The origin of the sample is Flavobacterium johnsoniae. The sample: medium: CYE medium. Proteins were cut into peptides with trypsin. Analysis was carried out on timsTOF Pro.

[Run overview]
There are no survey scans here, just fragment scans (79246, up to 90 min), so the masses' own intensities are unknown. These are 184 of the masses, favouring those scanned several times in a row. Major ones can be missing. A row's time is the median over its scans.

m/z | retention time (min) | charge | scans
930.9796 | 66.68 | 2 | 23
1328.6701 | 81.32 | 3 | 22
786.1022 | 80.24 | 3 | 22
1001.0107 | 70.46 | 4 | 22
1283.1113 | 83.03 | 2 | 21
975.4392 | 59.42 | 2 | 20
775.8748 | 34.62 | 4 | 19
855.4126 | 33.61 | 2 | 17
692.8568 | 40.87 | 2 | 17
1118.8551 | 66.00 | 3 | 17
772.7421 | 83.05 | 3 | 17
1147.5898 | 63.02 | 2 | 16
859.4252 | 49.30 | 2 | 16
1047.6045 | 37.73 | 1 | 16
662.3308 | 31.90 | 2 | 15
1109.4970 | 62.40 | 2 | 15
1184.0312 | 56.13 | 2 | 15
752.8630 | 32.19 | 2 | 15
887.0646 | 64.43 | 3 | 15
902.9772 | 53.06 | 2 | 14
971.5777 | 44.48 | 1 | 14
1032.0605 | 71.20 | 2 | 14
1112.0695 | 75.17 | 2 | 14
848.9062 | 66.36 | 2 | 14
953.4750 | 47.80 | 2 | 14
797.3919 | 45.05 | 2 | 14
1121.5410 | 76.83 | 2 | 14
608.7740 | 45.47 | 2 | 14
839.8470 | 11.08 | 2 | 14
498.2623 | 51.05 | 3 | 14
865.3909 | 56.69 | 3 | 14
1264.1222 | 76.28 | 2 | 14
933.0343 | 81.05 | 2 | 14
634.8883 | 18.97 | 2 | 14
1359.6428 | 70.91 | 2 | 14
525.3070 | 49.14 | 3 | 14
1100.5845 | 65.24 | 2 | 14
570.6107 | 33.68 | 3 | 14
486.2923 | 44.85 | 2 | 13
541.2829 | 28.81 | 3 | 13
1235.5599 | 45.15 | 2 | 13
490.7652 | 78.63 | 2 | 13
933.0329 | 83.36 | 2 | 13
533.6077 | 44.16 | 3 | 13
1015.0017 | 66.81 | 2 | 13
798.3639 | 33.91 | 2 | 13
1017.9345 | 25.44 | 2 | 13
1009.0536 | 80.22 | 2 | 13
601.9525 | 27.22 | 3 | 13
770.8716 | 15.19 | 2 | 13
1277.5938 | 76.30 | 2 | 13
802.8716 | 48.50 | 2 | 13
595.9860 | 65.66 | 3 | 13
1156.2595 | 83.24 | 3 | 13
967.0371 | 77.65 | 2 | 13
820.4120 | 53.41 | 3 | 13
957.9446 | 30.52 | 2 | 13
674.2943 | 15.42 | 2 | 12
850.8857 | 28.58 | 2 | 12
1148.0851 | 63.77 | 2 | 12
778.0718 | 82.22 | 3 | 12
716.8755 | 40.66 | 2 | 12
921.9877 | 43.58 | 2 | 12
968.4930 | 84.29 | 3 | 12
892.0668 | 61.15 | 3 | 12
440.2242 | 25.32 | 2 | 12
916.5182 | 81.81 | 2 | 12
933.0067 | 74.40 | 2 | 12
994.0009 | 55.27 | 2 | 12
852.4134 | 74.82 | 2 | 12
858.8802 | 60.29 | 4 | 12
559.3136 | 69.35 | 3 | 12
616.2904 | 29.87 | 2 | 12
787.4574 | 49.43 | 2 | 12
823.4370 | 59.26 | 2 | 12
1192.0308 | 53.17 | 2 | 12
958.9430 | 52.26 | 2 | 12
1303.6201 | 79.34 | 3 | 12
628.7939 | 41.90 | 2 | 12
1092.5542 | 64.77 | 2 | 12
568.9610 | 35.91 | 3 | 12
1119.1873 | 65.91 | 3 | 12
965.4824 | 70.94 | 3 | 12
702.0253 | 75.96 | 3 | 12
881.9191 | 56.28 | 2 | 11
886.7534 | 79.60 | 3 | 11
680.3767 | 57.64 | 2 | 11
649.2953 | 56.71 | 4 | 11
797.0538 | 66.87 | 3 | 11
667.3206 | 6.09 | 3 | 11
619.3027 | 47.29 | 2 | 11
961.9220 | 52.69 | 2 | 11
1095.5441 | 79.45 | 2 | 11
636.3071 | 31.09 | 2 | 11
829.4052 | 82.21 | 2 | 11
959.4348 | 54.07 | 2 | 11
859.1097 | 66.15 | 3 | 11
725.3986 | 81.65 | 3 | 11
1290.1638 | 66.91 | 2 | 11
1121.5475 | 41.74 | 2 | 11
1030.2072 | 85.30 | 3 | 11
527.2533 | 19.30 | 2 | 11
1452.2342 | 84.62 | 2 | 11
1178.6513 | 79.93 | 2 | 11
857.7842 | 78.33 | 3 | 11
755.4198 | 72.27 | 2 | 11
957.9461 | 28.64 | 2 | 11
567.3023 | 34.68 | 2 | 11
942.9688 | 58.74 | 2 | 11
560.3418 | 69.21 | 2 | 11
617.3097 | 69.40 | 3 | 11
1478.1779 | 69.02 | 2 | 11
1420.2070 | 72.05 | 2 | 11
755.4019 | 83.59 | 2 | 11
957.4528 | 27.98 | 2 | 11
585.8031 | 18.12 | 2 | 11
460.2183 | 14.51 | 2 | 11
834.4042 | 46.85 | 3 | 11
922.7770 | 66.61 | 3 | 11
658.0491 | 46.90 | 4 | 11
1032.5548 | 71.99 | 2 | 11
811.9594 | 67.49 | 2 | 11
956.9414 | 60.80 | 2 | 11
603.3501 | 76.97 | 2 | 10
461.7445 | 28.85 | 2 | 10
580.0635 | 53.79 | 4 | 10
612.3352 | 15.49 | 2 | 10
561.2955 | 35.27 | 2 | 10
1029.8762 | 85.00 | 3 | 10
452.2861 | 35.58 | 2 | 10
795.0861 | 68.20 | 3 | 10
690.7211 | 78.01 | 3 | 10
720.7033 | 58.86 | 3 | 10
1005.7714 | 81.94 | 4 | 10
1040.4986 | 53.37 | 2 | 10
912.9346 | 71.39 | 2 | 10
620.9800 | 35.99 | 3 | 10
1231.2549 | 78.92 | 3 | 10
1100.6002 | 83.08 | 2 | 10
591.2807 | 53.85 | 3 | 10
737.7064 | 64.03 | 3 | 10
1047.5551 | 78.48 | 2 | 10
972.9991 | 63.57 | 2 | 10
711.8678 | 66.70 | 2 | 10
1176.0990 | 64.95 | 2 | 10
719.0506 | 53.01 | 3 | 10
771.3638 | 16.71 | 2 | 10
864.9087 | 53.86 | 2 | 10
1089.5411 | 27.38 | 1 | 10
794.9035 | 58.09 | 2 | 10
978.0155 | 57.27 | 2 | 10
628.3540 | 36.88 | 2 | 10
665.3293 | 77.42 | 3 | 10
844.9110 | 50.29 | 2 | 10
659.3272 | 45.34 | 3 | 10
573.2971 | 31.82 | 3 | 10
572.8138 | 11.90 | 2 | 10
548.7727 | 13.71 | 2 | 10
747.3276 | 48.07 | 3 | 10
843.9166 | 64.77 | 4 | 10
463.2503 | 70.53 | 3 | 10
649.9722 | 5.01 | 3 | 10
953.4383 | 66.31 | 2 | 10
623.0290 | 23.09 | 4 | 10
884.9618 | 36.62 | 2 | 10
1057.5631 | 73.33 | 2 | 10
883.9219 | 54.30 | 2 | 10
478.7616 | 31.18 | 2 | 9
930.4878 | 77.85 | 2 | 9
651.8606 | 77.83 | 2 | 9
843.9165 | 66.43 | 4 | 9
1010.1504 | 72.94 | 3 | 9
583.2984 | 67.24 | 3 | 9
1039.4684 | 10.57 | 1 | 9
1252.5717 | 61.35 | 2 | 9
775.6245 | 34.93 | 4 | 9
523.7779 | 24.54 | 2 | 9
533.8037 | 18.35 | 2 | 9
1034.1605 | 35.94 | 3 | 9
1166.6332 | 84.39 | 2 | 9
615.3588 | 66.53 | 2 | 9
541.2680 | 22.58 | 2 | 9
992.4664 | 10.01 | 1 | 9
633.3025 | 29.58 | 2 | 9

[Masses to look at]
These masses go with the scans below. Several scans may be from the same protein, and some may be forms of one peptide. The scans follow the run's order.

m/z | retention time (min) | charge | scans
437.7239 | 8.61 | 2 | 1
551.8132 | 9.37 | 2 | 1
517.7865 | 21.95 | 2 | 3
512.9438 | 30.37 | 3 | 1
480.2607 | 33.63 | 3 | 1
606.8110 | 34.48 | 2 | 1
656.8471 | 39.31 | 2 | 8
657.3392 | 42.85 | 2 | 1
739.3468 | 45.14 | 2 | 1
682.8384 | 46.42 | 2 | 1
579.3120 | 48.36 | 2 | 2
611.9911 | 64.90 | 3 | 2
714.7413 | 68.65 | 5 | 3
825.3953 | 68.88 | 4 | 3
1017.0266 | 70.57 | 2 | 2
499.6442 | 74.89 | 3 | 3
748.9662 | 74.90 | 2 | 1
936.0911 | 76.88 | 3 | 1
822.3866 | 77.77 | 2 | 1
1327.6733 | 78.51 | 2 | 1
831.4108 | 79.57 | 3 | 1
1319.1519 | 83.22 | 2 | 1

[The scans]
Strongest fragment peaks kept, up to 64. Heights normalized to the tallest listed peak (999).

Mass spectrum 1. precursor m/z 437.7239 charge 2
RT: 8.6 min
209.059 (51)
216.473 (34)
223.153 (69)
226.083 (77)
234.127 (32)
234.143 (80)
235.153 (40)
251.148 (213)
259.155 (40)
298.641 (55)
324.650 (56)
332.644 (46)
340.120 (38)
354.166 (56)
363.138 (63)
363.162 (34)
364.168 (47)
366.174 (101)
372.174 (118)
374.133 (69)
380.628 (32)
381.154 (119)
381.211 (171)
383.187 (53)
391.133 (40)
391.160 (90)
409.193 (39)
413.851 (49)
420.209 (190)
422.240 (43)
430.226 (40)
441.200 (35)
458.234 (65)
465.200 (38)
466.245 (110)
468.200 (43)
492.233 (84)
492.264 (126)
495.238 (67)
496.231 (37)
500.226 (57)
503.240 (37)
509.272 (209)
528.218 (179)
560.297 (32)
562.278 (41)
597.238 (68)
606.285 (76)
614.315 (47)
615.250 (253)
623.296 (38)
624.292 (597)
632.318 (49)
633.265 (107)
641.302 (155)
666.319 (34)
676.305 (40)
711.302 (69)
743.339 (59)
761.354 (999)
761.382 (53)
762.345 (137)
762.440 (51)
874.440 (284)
Candidates: no peptide assigned

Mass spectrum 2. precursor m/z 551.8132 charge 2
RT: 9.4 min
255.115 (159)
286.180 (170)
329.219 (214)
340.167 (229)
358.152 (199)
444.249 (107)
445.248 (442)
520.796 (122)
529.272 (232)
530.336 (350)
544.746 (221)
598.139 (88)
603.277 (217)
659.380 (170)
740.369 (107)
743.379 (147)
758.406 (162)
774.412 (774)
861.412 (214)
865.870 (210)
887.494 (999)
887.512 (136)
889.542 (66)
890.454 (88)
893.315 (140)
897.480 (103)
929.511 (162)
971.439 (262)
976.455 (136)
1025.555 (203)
Candidates: {"SKLDEINKR": "99%"}
From: Histidine kinase-, DNA gyrase B-, and HSP90-like ATPase (Fjoh_3010, A5FFI5)
Interpreted peaks:
| m/z | ion |
|---|---|
| 887.49 | y7 |
| 774.41 | y6 |
| 530.34 | y4 |
| 329.22 | b3 |
| 659.38 | y5 |
| 444.25 | b4 |

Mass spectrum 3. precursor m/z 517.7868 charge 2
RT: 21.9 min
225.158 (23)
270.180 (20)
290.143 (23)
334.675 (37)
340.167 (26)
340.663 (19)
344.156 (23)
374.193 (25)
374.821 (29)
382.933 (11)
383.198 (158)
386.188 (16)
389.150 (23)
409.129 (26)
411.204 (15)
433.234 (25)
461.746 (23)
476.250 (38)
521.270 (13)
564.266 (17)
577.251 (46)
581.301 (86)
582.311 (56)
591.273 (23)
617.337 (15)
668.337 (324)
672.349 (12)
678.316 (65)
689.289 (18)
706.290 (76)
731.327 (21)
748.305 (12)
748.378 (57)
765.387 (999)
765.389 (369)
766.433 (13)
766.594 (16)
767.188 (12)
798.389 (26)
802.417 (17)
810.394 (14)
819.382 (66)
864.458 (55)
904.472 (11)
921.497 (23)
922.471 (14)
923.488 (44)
Candidates: {"LGVPSYKDR": "99%"}
From: Quinol:cytochrome c oxidoreductase monoheme cytochrome subunit (SAMN05444388_101277, A0A1M6RCA4)
Interpreted peaks:
| m/z | ion |
|---|---|
| 765.39 | y6 |
| 668.34 | y5 |
| 383.20 | y6^2+ |
| 581.30 | y4 |
| 864.46 | y7 |
| 476.25 | int PSYK |
| 334.68 | y5^2+ |
| 374.19 | y6-H2O^2+ |
| 290.14 | y2 |
| 270.18 | b3 |
| 617.34 | b6 |

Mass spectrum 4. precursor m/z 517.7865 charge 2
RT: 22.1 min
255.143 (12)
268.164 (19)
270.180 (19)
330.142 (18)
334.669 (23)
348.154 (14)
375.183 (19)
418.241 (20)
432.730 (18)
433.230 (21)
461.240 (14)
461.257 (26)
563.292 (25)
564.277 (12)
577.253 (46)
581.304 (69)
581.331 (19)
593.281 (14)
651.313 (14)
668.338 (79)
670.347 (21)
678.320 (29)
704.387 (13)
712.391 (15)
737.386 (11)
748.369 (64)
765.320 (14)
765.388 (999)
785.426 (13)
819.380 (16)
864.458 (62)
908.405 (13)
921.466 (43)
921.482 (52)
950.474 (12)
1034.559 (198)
Same precursor as scan 3 and at about the same time. The peaks in common include that scan's b3, y4, y5, y5^2+, y6 and y7.
Candidates: {"LGVPSYKDR": "99%"}
From: Quinol:cytochrome c oxidoreductase monoheme cytochrome subunit (SAMN05444388_101277, A0A1M6RCA4)
Interpreted peaks:
| m/z | ion |
|---|---|
| 765.39 | y6 |
| 1034.56 | parent |
| 668.34 | y5 |
| 581.30 | y4 |
| 748.37 | y6-NH3 |
| 864.46 | y7 |
| 921.48 | y8 |
| 563.29 | y4-H2O |
| 334.67 | y5^2+ |
| 418.24 | y3 |
| 270.18 | b3 |
| 330.14 | int PSY-H2O |
| 432.73 | y7^2+ |
| 348.15 | int PSY |
| 461.24 | y8^2+ |
| 651.31 | y5-NH3 |
| 564.28 | y4-NH3 |

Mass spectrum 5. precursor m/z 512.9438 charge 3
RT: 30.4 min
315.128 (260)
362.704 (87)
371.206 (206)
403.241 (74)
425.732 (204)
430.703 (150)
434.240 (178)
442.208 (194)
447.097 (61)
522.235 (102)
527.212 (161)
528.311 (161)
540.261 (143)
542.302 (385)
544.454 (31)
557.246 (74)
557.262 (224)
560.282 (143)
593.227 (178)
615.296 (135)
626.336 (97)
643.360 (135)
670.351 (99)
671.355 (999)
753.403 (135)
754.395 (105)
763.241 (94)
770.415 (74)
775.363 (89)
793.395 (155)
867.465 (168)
Candidates: {"GGKEGQLPVEGT[-18.0106]INR": "35%"}
From: Quinol:cytochrome c oxidoreductase monoheme cytochrome subunit (SAMN05444388_101277, A0A1M6RCA4), if the peptide is right
Interpreted peaks:
| m/z | ion |
|---|---|
| 671.36 | y6 |
| 542.30 | y5 |
| 315.13 | int EGQ |
| 557.26 | b6 |
| 425.73 | y8-NH3^2+ |
| 434.24 | y8^2+ |
| 867.47 | y8 |
| 753.40 | y7-NH3 |
| 670.35 | b7 |
| 770.42 | y7 |

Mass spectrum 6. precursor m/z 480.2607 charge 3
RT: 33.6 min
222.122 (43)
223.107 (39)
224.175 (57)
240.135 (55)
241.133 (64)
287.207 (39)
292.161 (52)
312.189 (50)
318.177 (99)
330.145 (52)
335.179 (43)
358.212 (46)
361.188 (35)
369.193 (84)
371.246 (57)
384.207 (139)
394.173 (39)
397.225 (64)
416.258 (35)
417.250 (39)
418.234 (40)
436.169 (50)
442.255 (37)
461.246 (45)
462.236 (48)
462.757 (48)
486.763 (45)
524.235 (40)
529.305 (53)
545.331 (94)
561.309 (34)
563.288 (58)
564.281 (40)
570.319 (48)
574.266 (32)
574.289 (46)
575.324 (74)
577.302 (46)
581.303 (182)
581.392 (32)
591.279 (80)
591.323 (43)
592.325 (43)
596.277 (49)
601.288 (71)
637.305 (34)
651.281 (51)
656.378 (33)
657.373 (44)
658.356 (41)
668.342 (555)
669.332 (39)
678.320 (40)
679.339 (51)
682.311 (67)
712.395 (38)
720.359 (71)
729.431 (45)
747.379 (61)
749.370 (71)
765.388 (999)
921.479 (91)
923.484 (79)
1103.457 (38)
Relative to scan 3, this peptide measures about 404.20 Da heavier. The peaks in common include scan 3's y4, y5 and y6.
Candidates: {"EKFLGVPSYKDR": "99%"}
From: Quinol:cytochrome c oxidoreductase monoheme cytochrome subunit (SAMN05444388_101277, A0A1M6RCA4)
Interpreted peaks:
| m/z | ion |
|---|---|
| 765.39 | y6 |
| 668.34 | y5 |
| 581.30 | y4 |
| 921.48 | y8 |
| 591.28 | int PSYKD |
| 575.32 | b5 |
| 747.38 | y6-H2O |
| 563.29 | y4-H2O |
| 240.14 | b2-H2O |
| 461.25 | y8^2+ |
| 657.37 | b6-NH3 |
| 591.32 | y10^2+ |
| 418.23 | y3 |
| 564.28 | y4-NH3 |
| 417.25 | int FLGV |
| 656.38 | b6-H2O |

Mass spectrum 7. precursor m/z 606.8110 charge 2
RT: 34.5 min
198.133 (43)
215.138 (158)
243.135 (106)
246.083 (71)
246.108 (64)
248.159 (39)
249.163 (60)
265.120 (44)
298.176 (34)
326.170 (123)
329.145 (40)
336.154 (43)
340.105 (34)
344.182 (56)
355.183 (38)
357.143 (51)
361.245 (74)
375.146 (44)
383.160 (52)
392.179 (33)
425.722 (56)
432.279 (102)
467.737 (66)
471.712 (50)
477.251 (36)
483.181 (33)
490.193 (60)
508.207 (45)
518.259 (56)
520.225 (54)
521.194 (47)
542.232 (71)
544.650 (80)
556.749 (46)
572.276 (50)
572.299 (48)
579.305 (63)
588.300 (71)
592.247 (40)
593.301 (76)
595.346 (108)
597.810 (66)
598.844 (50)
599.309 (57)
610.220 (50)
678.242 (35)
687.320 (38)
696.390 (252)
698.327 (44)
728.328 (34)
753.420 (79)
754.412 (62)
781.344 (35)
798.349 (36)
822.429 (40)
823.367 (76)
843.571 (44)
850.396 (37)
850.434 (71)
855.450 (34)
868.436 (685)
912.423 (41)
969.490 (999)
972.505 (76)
Candidates: no reliable match

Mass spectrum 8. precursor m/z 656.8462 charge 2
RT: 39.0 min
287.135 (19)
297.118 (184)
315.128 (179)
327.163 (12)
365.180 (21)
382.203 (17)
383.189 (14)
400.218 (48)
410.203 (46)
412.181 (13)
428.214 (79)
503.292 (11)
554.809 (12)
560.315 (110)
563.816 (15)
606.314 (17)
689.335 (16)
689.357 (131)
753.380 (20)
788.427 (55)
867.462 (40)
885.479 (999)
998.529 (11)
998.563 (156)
Candidates: {"EGQLPVEGTINR": "99%"}
From: Quinol:cytochrome c oxidoreductase monoheme cytochrome subunit (SAMN05444388_101277, A0A1M6RCA4)
Interpreted peaks:
| m/z | ion |
|---|---|
| 885.48 | y8 |
| 297.12 | b3-H2O |
| 315.13 | b3 |
| 998.56 | y9 |
| 689.36 | y6 |
| 560.32 | y5 |
| 428.21 | b4 |
| 788.43 | y7 |
| 400.22 | a4 |
| 410.20 | b4-H2O |
| 867.46 | y8-H2O |
| 753.38 | b7 |
| 287.14 | a3 |
| 563.82 | y10^2+ |
| 554.81 | y10-H2O^2+ |
| 503.29 | y4 |

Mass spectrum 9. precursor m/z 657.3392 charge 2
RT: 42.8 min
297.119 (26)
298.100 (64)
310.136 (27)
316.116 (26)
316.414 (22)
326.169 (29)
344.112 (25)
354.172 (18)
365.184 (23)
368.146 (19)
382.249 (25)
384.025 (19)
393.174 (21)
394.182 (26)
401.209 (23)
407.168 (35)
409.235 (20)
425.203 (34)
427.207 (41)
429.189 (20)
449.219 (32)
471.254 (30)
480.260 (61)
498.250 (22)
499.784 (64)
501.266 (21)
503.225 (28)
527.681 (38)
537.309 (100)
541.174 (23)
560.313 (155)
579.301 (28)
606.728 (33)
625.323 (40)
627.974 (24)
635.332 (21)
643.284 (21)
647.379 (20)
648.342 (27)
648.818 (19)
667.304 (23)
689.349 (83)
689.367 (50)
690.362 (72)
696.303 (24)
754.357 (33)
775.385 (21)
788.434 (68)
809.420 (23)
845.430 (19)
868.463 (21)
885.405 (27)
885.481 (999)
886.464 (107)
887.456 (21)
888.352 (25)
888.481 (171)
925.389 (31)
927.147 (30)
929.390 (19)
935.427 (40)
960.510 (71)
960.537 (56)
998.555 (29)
Compared with scan 8, this peptide measures about 0.99 Da heavier. The peaks in common include scan 8's y5, y6, y7, y8 and y9. Shifted by that mass: that scan's b3 to 316.12, b7 to 754.36.
Candidates: {"EGQ[+0.9840]LPVEGTINR": "70%"}
From: Quinol:cytochrome c oxidoreductase monoheme cytochrome subunit (SAMN05444388_101277, A0A1M6RCA4), if the peptide is right
Interpreted peaks:
| m/z | ion |
|---|---|
| 885.48 | y8 |
| 560.31 | y5 |
| 689.35 | y6 |
| 788.43 | y7 |
| 298.10 | b3-H2O |
| 499.78 | y9^2+ |
| 625.32 | b6 |
| 754.36 | b7 |
| 998.56 | y9 |
| 326.17 | int PVE |
| 648.34 | parent-H2O^2+ |
| 316.12 | b3 |
| 868.46 | y8-NH3 |
| 648.82 | parent-NH3^2+ |

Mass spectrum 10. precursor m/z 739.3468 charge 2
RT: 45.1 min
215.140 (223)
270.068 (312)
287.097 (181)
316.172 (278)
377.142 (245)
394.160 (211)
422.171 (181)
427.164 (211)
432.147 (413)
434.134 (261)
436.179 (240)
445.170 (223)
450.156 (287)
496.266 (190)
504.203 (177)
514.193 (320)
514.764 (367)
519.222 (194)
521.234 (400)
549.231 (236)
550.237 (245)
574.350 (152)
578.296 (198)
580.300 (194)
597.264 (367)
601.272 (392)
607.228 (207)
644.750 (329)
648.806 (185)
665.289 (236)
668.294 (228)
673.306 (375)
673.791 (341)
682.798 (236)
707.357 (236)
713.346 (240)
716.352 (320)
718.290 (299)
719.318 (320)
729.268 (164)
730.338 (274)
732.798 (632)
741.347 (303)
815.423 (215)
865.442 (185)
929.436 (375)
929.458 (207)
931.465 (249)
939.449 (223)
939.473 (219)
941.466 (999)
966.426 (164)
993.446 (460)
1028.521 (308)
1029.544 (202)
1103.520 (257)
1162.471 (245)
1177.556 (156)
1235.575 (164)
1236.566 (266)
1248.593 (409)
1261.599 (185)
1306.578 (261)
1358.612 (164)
Candidates: {"NDGYVSQYVNYR": "90%"}
From: ABC transporter ATP-binding protein/permease (BKM63_19245, A0A1J7CEV6)
Interpreted peaks:
| m/z | ion |
|---|---|
| 432.15 | b4-H2O |
| 1248.59 | y10 |
| 521.23 | a5 |
| 673.31 | y11-H2O^2+ |
| 514.76 | y8^2+ |
| 673.79 | y11-NH3^2+ |
| 270.07 | b3-NH3 |
| 1028.52 | y8 |
| 450.16 | b4 |
| 730.34 | parent-H2O^2+ |
| 549.23 | b5 |
| 929.46 | y7 |
| 287.10 | b3 |

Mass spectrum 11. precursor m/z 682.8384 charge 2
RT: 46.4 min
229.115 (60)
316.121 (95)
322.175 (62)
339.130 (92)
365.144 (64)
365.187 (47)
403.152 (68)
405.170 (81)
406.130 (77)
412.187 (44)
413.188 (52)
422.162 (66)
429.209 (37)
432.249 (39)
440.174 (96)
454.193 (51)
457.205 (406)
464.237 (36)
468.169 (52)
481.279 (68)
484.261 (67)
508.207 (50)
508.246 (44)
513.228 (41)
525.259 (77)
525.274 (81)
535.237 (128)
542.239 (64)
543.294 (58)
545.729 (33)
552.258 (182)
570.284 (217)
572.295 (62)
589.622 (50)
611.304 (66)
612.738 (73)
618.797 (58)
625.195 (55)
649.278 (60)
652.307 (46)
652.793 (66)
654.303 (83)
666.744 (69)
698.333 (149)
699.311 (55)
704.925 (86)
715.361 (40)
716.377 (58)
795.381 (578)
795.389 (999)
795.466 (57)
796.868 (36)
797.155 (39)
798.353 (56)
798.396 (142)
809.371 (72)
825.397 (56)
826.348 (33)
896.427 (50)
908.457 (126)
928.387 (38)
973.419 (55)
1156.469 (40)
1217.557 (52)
Candidates: {"IDNNIPSFDTTK": "99%"}
From: Histidine kinase-, DNA gyrase B-, and HSP90-like ATPase (Fjoh_3010, A5FFI5)
Interpreted peaks:
| m/z | ion |
|---|---|
| 795.39 | y7 |
| 457.21 | b4 |
| 570.28 | b5 |
| 698.33 | y6 |
| 908.46 | y8 |
| 440.17 | b4-NH3 |
| 611.30 | y5 |
| 229.12 | b2 |
| 649.28 | int PSFDTT |
| 429.21 | a4 |
| 464.24 | y4 |

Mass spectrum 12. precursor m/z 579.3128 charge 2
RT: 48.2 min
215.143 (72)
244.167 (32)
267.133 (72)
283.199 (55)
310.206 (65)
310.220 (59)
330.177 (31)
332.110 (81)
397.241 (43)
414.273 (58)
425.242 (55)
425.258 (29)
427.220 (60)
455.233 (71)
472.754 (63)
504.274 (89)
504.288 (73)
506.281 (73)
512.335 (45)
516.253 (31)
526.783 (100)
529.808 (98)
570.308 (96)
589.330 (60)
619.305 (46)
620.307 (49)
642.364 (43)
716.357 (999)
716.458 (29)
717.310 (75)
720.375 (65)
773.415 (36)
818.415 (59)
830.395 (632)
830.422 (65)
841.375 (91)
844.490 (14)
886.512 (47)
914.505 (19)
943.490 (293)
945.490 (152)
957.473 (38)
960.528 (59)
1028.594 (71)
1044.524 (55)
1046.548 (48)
Candidates: {"ITLNPDTDLR": "99%"}
From: Histidine kinase-, DNA gyrase B-, and HSP90-like ATPase (Fjoh_3010, A5FFI5)
Interpreted peaks:
| m/z | ion |
|---|---|
| 716.36 | y6 |
| 830.40 | y7 |
| 943.49 | y8 |
| 570.31 | parent-H2O^2+ |
| 504.27 | y4 |
| 332.11 | int DTD |
| 215.14 | b2 |
| 425.24 | b4-NH3 |
| 1044.52 | y9 |
| 619.31 | y5 |

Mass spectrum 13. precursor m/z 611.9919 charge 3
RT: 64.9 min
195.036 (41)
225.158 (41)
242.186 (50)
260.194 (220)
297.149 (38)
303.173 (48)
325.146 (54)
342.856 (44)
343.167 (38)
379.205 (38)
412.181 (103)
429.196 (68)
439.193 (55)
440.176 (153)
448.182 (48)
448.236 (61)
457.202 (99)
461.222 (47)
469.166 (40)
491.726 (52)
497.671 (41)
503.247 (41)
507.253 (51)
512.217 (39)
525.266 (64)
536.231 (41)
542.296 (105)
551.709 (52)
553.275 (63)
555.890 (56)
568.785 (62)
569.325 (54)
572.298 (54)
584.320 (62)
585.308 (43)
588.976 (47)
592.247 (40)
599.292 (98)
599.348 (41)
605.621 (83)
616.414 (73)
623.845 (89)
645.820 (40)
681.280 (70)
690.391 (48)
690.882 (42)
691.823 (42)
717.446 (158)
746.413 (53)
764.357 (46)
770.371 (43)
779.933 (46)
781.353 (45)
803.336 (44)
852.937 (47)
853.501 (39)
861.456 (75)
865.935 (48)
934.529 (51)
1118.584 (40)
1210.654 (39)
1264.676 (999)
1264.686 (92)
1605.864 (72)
Candidates: {"IDNNIPSFDTTKLDLK": "99%"}
From: Histidine kinase-, DNA gyrase B-, and HSP90-like ATPase (Fjoh_3010, A5FFI5)
Interpreted peaks:
| m/z | ion |
|---|---|
| 1264.68 | y11 |
| 260.19 | y2 |
| 717.45 | y6 |
| 440.18 | b4-NH3 |
| 457.20 | b4 |
| 623.85 | y11-H2O^2+ |
| 616.41 | y5 |
| 1605.86 | y14 |
| 553.28 | b5-NH3 |
| 584.32 | y10^2+ |
| 439.19 | b4-H2O |
| 325.15 | b3-H2O |
| 746.41 | y13^2+ |
| 242.19 | y2-H2O |
| 343.17 | b3 |

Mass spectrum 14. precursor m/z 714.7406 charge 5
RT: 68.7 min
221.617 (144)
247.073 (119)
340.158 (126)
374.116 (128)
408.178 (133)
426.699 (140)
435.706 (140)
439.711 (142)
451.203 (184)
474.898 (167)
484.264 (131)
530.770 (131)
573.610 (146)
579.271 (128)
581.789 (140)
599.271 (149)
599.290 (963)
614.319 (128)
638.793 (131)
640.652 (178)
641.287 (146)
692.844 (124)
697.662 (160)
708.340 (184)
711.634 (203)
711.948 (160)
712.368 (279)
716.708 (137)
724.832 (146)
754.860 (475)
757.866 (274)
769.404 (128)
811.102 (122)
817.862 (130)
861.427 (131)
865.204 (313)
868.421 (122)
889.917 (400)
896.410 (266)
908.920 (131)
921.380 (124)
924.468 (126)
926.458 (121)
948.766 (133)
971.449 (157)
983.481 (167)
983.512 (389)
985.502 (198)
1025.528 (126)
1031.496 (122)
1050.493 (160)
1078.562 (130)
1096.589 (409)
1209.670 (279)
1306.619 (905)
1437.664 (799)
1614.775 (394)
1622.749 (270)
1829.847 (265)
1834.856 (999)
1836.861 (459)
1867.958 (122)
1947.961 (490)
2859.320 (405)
Candidates: {"DREITEGSIFHVETYGLNAMGSHANQLSAHER": "90%"}
From: Quinol:cytochrome c oxidoreductase monoheme cytochrome subunit (SAMN05444388_101277, A0A1M6RCA4)
Interpreted peaks:
| m/z | ion |
|---|---|
| 1834.86 | b16 |
| 599.29 | y5 |
| 1306.62 | y12 |
| 1437.66 | y13 |
| 1947.96 | b17 |
| 754.86 | y14^2+ |
| 1614.78 | b14 |
| 712.37 | y6 |
| 1622.75 | y15 |
| 451.20 | int HANQ |
| 983.48 | b9-H2O |
| 435.71 | b8-H2O^2+ |
| 581.79 | y10^2+ |
| 908.92 | b16-H2O^2+ |
| 579.27 | y16^3+ |
| 1025.53 | y9 |
| 692.84 | b12^2+ |
| 868.42 | y16^2+ |
| 1031.50 | b18^2+ |

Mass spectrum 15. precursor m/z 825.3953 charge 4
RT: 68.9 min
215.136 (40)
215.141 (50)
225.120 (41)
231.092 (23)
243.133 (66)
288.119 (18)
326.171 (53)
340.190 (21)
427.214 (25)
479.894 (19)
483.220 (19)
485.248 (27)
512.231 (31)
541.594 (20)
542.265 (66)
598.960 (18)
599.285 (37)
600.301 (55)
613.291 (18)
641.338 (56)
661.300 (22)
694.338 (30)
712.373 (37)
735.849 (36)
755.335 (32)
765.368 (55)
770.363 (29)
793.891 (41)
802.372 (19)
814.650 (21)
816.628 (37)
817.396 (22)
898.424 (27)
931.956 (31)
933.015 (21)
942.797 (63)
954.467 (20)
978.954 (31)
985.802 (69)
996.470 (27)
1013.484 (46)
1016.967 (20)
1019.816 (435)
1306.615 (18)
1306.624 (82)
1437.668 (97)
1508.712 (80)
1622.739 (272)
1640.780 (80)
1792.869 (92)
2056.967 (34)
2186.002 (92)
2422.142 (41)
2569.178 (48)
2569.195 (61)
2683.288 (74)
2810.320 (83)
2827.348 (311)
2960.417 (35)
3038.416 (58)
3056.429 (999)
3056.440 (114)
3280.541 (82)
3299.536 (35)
Compared with scan 14, the neutral mass is about 271.11 Da lighter. The peaks in common include scan 14's y5, y6, y12, y13 and y15.
Candidates: {"EITEGSIFHVETYGLNAMGSHANQLSAHER": "99%"}
From: Quinol:cytochrome c oxidoreductase monoheme cytochrome subunit (SAMN05444388_101277, A0A1M6RCA4)
Interpreted peaks:
| m/z | ion |
|---|---|
| 3056.43 | y28 |
| 1622.74 | y15 |
| 1437.67 | y13 |
| 2186.00 | y20 |
| 1792.87 | y17 |
| 1306.62 | y12 |
| 1508.71 | y14 |
| 2683.29 | b25-NH3 |
| 985.80 | y27^3+ |
| 243.13 | b2 |
| 942.80 | y26^3+ |
| 2569.20 | y23 |
| 3038.42 | y28-H2O |
| 326.17 | b3-H2O |
| 215.14 | a2 |
| 2569.18 | b24-H2O |
| 225.12 | b2-H2O |
| 2422.14 | y22 |
| 712.37 | y6 |
| 599.29 | y5 |
| 2056.97 | y19 |
| 512.23 | b5-H2O |
| 996.47 | b9-H2O |
| 485.25 | int SIFH |
| 954.47 | y8 |
| 1016.97 | b19-NH3^2+ |
| 541.59 | y15^3+ |
| 479.89 | y13^3+ |
| 288.12 | int TEG |

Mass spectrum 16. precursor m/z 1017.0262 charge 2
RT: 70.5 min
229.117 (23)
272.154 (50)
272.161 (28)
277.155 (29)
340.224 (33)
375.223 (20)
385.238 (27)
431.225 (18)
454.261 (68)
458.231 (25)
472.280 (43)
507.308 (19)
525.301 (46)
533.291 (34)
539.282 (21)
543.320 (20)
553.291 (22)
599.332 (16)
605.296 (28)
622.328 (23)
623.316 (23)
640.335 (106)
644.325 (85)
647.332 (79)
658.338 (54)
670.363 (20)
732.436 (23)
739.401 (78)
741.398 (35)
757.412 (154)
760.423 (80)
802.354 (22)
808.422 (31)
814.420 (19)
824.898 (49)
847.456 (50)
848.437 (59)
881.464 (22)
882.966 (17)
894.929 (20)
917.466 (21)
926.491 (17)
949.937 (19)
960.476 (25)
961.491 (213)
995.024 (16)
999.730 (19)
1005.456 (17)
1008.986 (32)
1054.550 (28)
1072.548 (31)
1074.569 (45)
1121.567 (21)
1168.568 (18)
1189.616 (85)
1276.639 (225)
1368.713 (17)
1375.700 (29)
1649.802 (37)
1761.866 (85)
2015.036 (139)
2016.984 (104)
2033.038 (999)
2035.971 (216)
Candidates: {"SLALSADVSDINSINSAVEK": "99%"}
From: Short-chain dehydrogenase/reductase SDR (Fjoh_5037, A5F9T3)
Interpreted peaks:
| m/z | ion |
|---|---|
| 2033.04 | parent |
| 1276.64 | y12 |
| 961.49 | y9 |
| 757.41 | b8 |
| 640.34 | b7-H2O |
| 1189.62 | y11 |
| 1761.87 | y17 |
| 760.42 | y7 |
| 647.33 | y6 |
| 739.40 | b8-H2O |
| 454.26 | b5-H2O |
| 658.34 | b7 |
| 847.46 | y8 |
| 824.90 | y16^2+ |
| 525.30 | b6-H2O |
| 1074.57 | y10 |
| 472.28 | b5 |
| 533.29 | y5 |
| 1072.55 | b11 |
| 1375.70 | y13 |
| 272.16 | b3 |
| 1054.55 | b11-H2O |
| 385.24 | b4 |
| 229.12 | int DI |
| 881.46 | y17^2+ |
| 375.22 | y3 |
| 543.32 | b6 |
| 1168.57 | b12-H2O |
| 1368.71 | b14-H2O |

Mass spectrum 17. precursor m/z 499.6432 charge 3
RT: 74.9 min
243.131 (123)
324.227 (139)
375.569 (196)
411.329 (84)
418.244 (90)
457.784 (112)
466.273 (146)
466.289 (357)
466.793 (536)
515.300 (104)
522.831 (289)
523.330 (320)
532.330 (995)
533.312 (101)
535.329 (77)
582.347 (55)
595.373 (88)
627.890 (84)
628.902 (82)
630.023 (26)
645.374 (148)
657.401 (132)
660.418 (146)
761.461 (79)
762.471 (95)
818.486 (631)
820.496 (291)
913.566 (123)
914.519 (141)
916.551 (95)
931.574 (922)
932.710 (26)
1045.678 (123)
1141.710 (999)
Candidates: {"EILPLLGTKPFIR": "99%"}
From: MCP methyltransferase, CheR-type (SAMN05444388_104232, A0A1M5MN66)
Interpreted peaks:
| m/z | ion |
|---|---|
| 1141.71 | y10 |
| 532.33 | y4 |
| 931.57 | y8 |
| 818.49 | y7 |
| 466.29 | y8^2+ |
| 523.33 | y9^2+ isotope |
| 522.83 | y9^2+ |
| 660.42 | y5 |
| 324.23 | int ILP |
| 243.13 | b2 |
| 913.57 | y8-H2O |
| 457.78 | y8-NH3^2+ |
| 515.30 | y4-NH3 |
| 418.24 | y3-NH3 |
| 627.89 | y11^2+ |
| 761.46 | y6 |

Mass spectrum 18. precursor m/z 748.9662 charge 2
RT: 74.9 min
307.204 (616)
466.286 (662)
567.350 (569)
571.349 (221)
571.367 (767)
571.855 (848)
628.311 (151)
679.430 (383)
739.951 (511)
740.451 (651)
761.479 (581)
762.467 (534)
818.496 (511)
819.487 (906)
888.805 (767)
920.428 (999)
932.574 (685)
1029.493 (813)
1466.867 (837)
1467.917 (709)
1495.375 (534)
Same neutral mass as scan 17, at another charge and at about the same time. Recurring here: scan 17's y6, y7 and y8^2+.
Candidates: {"EILPLLGTKPFIR": "90%"}
From: MCP methyltransferase, CheR-type (SAMN05444388_104232, A0A1M5MN66)
Interpreted peaks:
| m/z | ion |
|---|---|
| 819.49 | b8-H2O |
| 571.37 | y10^2+ |
| 466.29 | y8^2+ |
| 740.45 | parent-NH3^2+ |
| 761.48 | y6 |
| 739.95 | parent-H2O^2+ |
| 818.50 | y7 |
| 679.43 | b6 |

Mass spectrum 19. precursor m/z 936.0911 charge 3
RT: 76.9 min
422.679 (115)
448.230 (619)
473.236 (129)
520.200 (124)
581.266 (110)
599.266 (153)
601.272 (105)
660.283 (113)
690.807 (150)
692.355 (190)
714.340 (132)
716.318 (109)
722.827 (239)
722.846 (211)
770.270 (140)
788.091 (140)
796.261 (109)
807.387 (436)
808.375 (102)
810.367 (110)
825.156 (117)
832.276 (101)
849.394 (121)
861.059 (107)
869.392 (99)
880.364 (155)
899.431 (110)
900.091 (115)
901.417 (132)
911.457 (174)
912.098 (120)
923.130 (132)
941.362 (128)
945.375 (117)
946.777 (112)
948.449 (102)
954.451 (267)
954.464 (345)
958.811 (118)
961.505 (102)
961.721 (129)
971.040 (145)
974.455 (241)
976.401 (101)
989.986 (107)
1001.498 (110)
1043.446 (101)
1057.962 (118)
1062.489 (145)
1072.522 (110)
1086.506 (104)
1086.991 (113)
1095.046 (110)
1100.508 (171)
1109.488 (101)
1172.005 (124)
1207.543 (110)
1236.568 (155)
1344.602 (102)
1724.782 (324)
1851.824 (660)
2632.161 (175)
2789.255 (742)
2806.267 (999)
Candidates: {"MVYSQHNLVSDTSFNEFDMILC[+57.0215]R": "90%"}
From: MCP methyltransferase, CheR-type (SAMN05444388_104232, A0A1M5MN66)
Interpreted peaks:
| m/z | ion |
|---|---|
| 2806.27 | parent |
| 448.23 | y3 |
| 807.39 | y6 |
| 954.45 | y7 |
| 722.83 | b13-H2O^2+ |
| 692.36 | y5 |
| 2632.16 | b22 |
| 1236.57 | b21^2+ |
| 599.27 | y9^2+ |
| 1057.96 | b18^2+ |
| 1072.52 | b9 |
| 716.32 | y11^2+ |
| 1344.60 | y10 |

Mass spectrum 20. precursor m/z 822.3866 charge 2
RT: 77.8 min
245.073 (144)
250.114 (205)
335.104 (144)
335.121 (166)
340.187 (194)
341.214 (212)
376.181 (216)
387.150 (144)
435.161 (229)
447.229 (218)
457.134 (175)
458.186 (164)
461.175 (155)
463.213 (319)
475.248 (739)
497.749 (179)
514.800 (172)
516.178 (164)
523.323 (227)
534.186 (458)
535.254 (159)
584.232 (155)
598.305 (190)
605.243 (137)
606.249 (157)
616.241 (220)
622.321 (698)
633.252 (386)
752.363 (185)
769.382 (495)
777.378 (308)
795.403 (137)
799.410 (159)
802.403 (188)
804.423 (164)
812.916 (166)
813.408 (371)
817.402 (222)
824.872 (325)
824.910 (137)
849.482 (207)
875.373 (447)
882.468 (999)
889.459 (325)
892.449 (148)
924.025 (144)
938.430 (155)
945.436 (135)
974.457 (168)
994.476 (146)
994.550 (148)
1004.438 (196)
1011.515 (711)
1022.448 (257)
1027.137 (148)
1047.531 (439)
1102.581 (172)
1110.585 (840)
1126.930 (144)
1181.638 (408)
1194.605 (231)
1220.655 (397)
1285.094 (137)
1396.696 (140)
Candidates: {"SMDEAVELFFVDNK": "99%"}
From: Histidine kinase-, DNA gyrase B-, and HSP90-like ATPase (Fjoh_3010, A5FFI5)
Interpreted peaks:
| m/z | ion |
|---|---|
| 882.47 | y7 |
| 1110.59 | y9 |
| 475.25 | y4 |
| 1011.52 | y8 |
| 622.32 | y5 |
| 769.38 | y6 |
| 534.19 | b5 |
| 875.37 | b8 |
| 1181.64 | y10 |
| 633.25 | b6 |
| 1022.45 | b9 |
| 376.18 | y3 |
| 1004.44 | b9-H2O |
| 752.36 | y6-NH3 |
| 497.75 | y8-NH3^2+ |
| 516.18 | b5-H2O |
| 994.48 | y8-NH3 |

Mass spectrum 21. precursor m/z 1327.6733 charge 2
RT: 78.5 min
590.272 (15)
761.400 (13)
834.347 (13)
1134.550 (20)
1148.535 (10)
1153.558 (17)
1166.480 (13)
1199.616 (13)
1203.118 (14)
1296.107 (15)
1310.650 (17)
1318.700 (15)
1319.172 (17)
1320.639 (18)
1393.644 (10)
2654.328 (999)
Candidates: {"QQGYLNYLQGIMLSQTNINQAEK": "60%"}
From: DUF2892 domain-containing protein (SAMN05444388_10382, A0A1M7DX48), if the peptide is right
Interpreted peaks:
| m/z | ion |
|---|---|
| 2654.33 | parent |
| 1319.17 | parent-NH3^2+ |
| 1199.62 | y21^2+ |
| 1148.54 | b10-NH3 |

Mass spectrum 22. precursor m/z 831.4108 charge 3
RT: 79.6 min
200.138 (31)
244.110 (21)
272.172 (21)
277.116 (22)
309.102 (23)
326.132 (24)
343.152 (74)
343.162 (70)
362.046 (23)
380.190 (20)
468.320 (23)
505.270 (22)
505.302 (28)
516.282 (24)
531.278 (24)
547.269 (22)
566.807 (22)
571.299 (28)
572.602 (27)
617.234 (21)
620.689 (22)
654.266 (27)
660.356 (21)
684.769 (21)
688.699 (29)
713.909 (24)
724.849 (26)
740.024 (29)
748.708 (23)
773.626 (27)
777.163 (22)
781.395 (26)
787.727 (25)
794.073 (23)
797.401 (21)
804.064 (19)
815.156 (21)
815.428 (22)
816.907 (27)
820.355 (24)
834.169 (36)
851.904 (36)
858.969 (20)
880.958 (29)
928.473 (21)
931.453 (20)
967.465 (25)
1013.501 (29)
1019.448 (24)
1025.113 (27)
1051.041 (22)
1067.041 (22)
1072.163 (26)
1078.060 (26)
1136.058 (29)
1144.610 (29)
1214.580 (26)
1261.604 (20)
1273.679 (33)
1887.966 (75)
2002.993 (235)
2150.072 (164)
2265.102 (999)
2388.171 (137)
Candidates: {"NIDFDETEAAILEHIFEETKK": "90%"}
From: UDP-N-acetylglucosamine diphosphorylase/glucosamine-1-phosphate N-acetyltransferase (SAMN05444388_10389, A0A1M5KII4)
Interpreted peaks:
| m/z | ion |
|---|---|
| 2265.10 | y19 |
| 2002.99 | y17 |
| 2150.07 | y18 |
| 1887.97 | y16 |
| 343.16 | b3 |
| 1273.68 | y10 |
| 200.14 | a2 |
| 505.30 | y4 |
| 781.40 | y6 |
| 516.28 | y8^2+ |
| 326.13 | b3-NH3 |
| 1067.04 | y18-NH3^2+ |
| 277.12 | int FE |

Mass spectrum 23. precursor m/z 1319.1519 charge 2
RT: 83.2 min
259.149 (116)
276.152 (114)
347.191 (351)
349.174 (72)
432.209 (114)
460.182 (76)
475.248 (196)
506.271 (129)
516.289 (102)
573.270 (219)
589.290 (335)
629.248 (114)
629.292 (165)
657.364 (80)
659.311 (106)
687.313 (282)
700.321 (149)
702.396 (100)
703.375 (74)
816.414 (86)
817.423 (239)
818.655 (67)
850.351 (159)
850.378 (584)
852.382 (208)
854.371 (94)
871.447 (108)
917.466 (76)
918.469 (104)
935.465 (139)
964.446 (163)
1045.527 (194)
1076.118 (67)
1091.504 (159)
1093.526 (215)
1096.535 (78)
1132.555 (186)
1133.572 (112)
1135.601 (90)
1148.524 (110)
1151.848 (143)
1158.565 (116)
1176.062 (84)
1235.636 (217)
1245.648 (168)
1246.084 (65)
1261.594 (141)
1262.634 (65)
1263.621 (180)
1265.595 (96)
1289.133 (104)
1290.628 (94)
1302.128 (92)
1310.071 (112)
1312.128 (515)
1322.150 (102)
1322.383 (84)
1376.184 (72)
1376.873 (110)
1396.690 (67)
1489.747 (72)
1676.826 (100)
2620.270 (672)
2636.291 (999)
Candidates: {"[-17.0265]-QQGYLNYLQGIMLSQTNINQAEK": "99%"}
From: DUF2892 domain-containing protein (SAMN05444388_10382, A0A1M7DX48)
Interpreted peaks:
| m/z | ion |
|---|---|
| 850.38 | b7 |
| 347.19 | y3 |
| 589.29 | y5 |
| 687.31 | b6 |
| 573.27 | b5 |
| 475.25 | y4 |
| 1045.53 | y9 |
| 1132.56 | y10 |
| 1263.62 | y22^2+ |
| 1245.65 | y11 |
| 1091.50 | b9 |
| 1261.59 | b11 |
| 276.15 | y2 |
| 1148.52 | b10 |
| 659.31 | a6 |
| 816.41 | y7 |
| 460.18 | b4 |
| 917.47 | y8 |
| 1489.75 | y13 |

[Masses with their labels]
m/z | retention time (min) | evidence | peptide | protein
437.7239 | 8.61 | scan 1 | not assigned | -
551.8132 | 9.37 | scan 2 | SKLDEINKR | Histidine kinase-, DNA gyrase B-, and HSP90-like ATPase (A5FFI5)
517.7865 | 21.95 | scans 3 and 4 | LGVPSYKDR | Quinol:cytochrome c oxidoreductase monoheme cytochrome subunit (A0A1M6RCA4)
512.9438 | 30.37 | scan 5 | GGKEGQLPVEGT[-18.0106]INR (only a guess) | Quinol:cytochrome c oxidoreductase monoheme cytochrome subunit (A0A1M6RCA4), if the peptide is right
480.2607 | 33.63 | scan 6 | EKFLGVPSYKDR | Quinol:cytochrome c oxidoreductase monoheme cytochrome subunit (A0A1M6RCA4)
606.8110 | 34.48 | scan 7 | not assigned | -
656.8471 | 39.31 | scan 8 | EGQLPVEGTINR | Quinol:cytochrome c oxidoreductase monoheme cytochrome subunit (A0A1M6RCA4)
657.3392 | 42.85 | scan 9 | EGQ[+0.9840]LPVEGTINR (uncertain) | Quinol:cytochrome c oxidoreductase monoheme cytochrome subunit (A0A1M6RCA4), if the peptide is right
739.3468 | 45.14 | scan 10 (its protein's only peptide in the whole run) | NDGYVSQYVNYR | ABC transporter ATP-binding protein/permease (A0A1J7CEV6) (rests on one peptide)
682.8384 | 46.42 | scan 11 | IDNNIPSFDTTK | Histidine kinase-, DNA gyrase B-, and HSP90-like ATPase (A5FFI5)
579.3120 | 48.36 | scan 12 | ITLNPDTDLR | Histidine kinase-, DNA gyrase B-, and HSP90-like ATPase (A5FFI5)
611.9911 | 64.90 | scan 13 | IDNNIPSFDTTKLDLK | Histidine kinase-, DNA gyrase B-, and HSP90-like ATPase (A5FFI5)
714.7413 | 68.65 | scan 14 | DREITEGSIFHVETYGLNAMGSHANQLSAHER | Quinol:cytochrome c oxidoreductase monoheme cytochrome subunit (A0A1M6RCA4)
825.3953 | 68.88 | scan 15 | EITEGSIFHVETYGLNAMGSHANQLSAHER | Quinol:cytochrome c oxidoreductase monoheme cytochrome subunit (A0A1M6RCA4)
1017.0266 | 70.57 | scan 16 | SLALSADVSDINSINSAVEK | Short-chain dehydrogenase/reductase SDR (A5F9T3)
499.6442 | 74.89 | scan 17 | EILPLLGTKPFIR | MCP methyltransferase, CheR-type (A0A1M5MN66)
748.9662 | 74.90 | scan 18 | EILPLLGTKPFIR | MCP methyltransferase, CheR-type (A0A1M5MN66)
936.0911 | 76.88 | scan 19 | MVYSQHNLVSDTSFNEFDMILC[+57.0215]R | MCP methyltransferase, CheR-type (A0A1M5MN66)
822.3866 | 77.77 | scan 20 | SMDEAVELFFVDNK | Histidine kinase-, DNA gyrase B-, and HSP90-like ATPase (A5FFI5)
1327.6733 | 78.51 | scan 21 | QQGYLNYLQGIMLSQTNINQAEK (uncertain) | DUF2892 domain-containing protein (A0A1M7DX48), if the peptide is right
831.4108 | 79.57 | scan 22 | NIDFDETEAAILEHIFEETKK | UDP-N-acetylglucosamine diphosphorylase/glucosamine-1-phosphate N-acetyltransferase (A0A1M5KII4)
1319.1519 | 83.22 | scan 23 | [-17.0265]-QQGYLNYLQGIMLSQTNINQAEK | DUF2892 domain-containing protein (A0A1M7DX48)

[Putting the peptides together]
- Scans 2, 11, 12, 13 and 20: 5 peptides of Histidine kinase-, DNA gyrase B-, and HSP90-like ATPase (Fjoh_3010, A5FFI5). These scans cover residues 89-102, 223-238, 440-448 and 602-611 of its 793 residues.
- Scans 3, 4, 6, 8, 14 and 15: 5 peptides of Quinol:cytochrome c oxidoreductase monoheme cytochrome subunit (SAMN05444388_101277, A0A1M6RCA4). These scans cover residues 54-65 and 126-167 of its 181 residues. Scans 5 and 9 may belong here too.
- Scans 17, 18 and 19: 2 peptides of MCP methyltransferase, CheR-type (SAMN05444388_104232, A0A1M5MN66). These scans cover residues 87-99 and 189-211 of its 269 residues.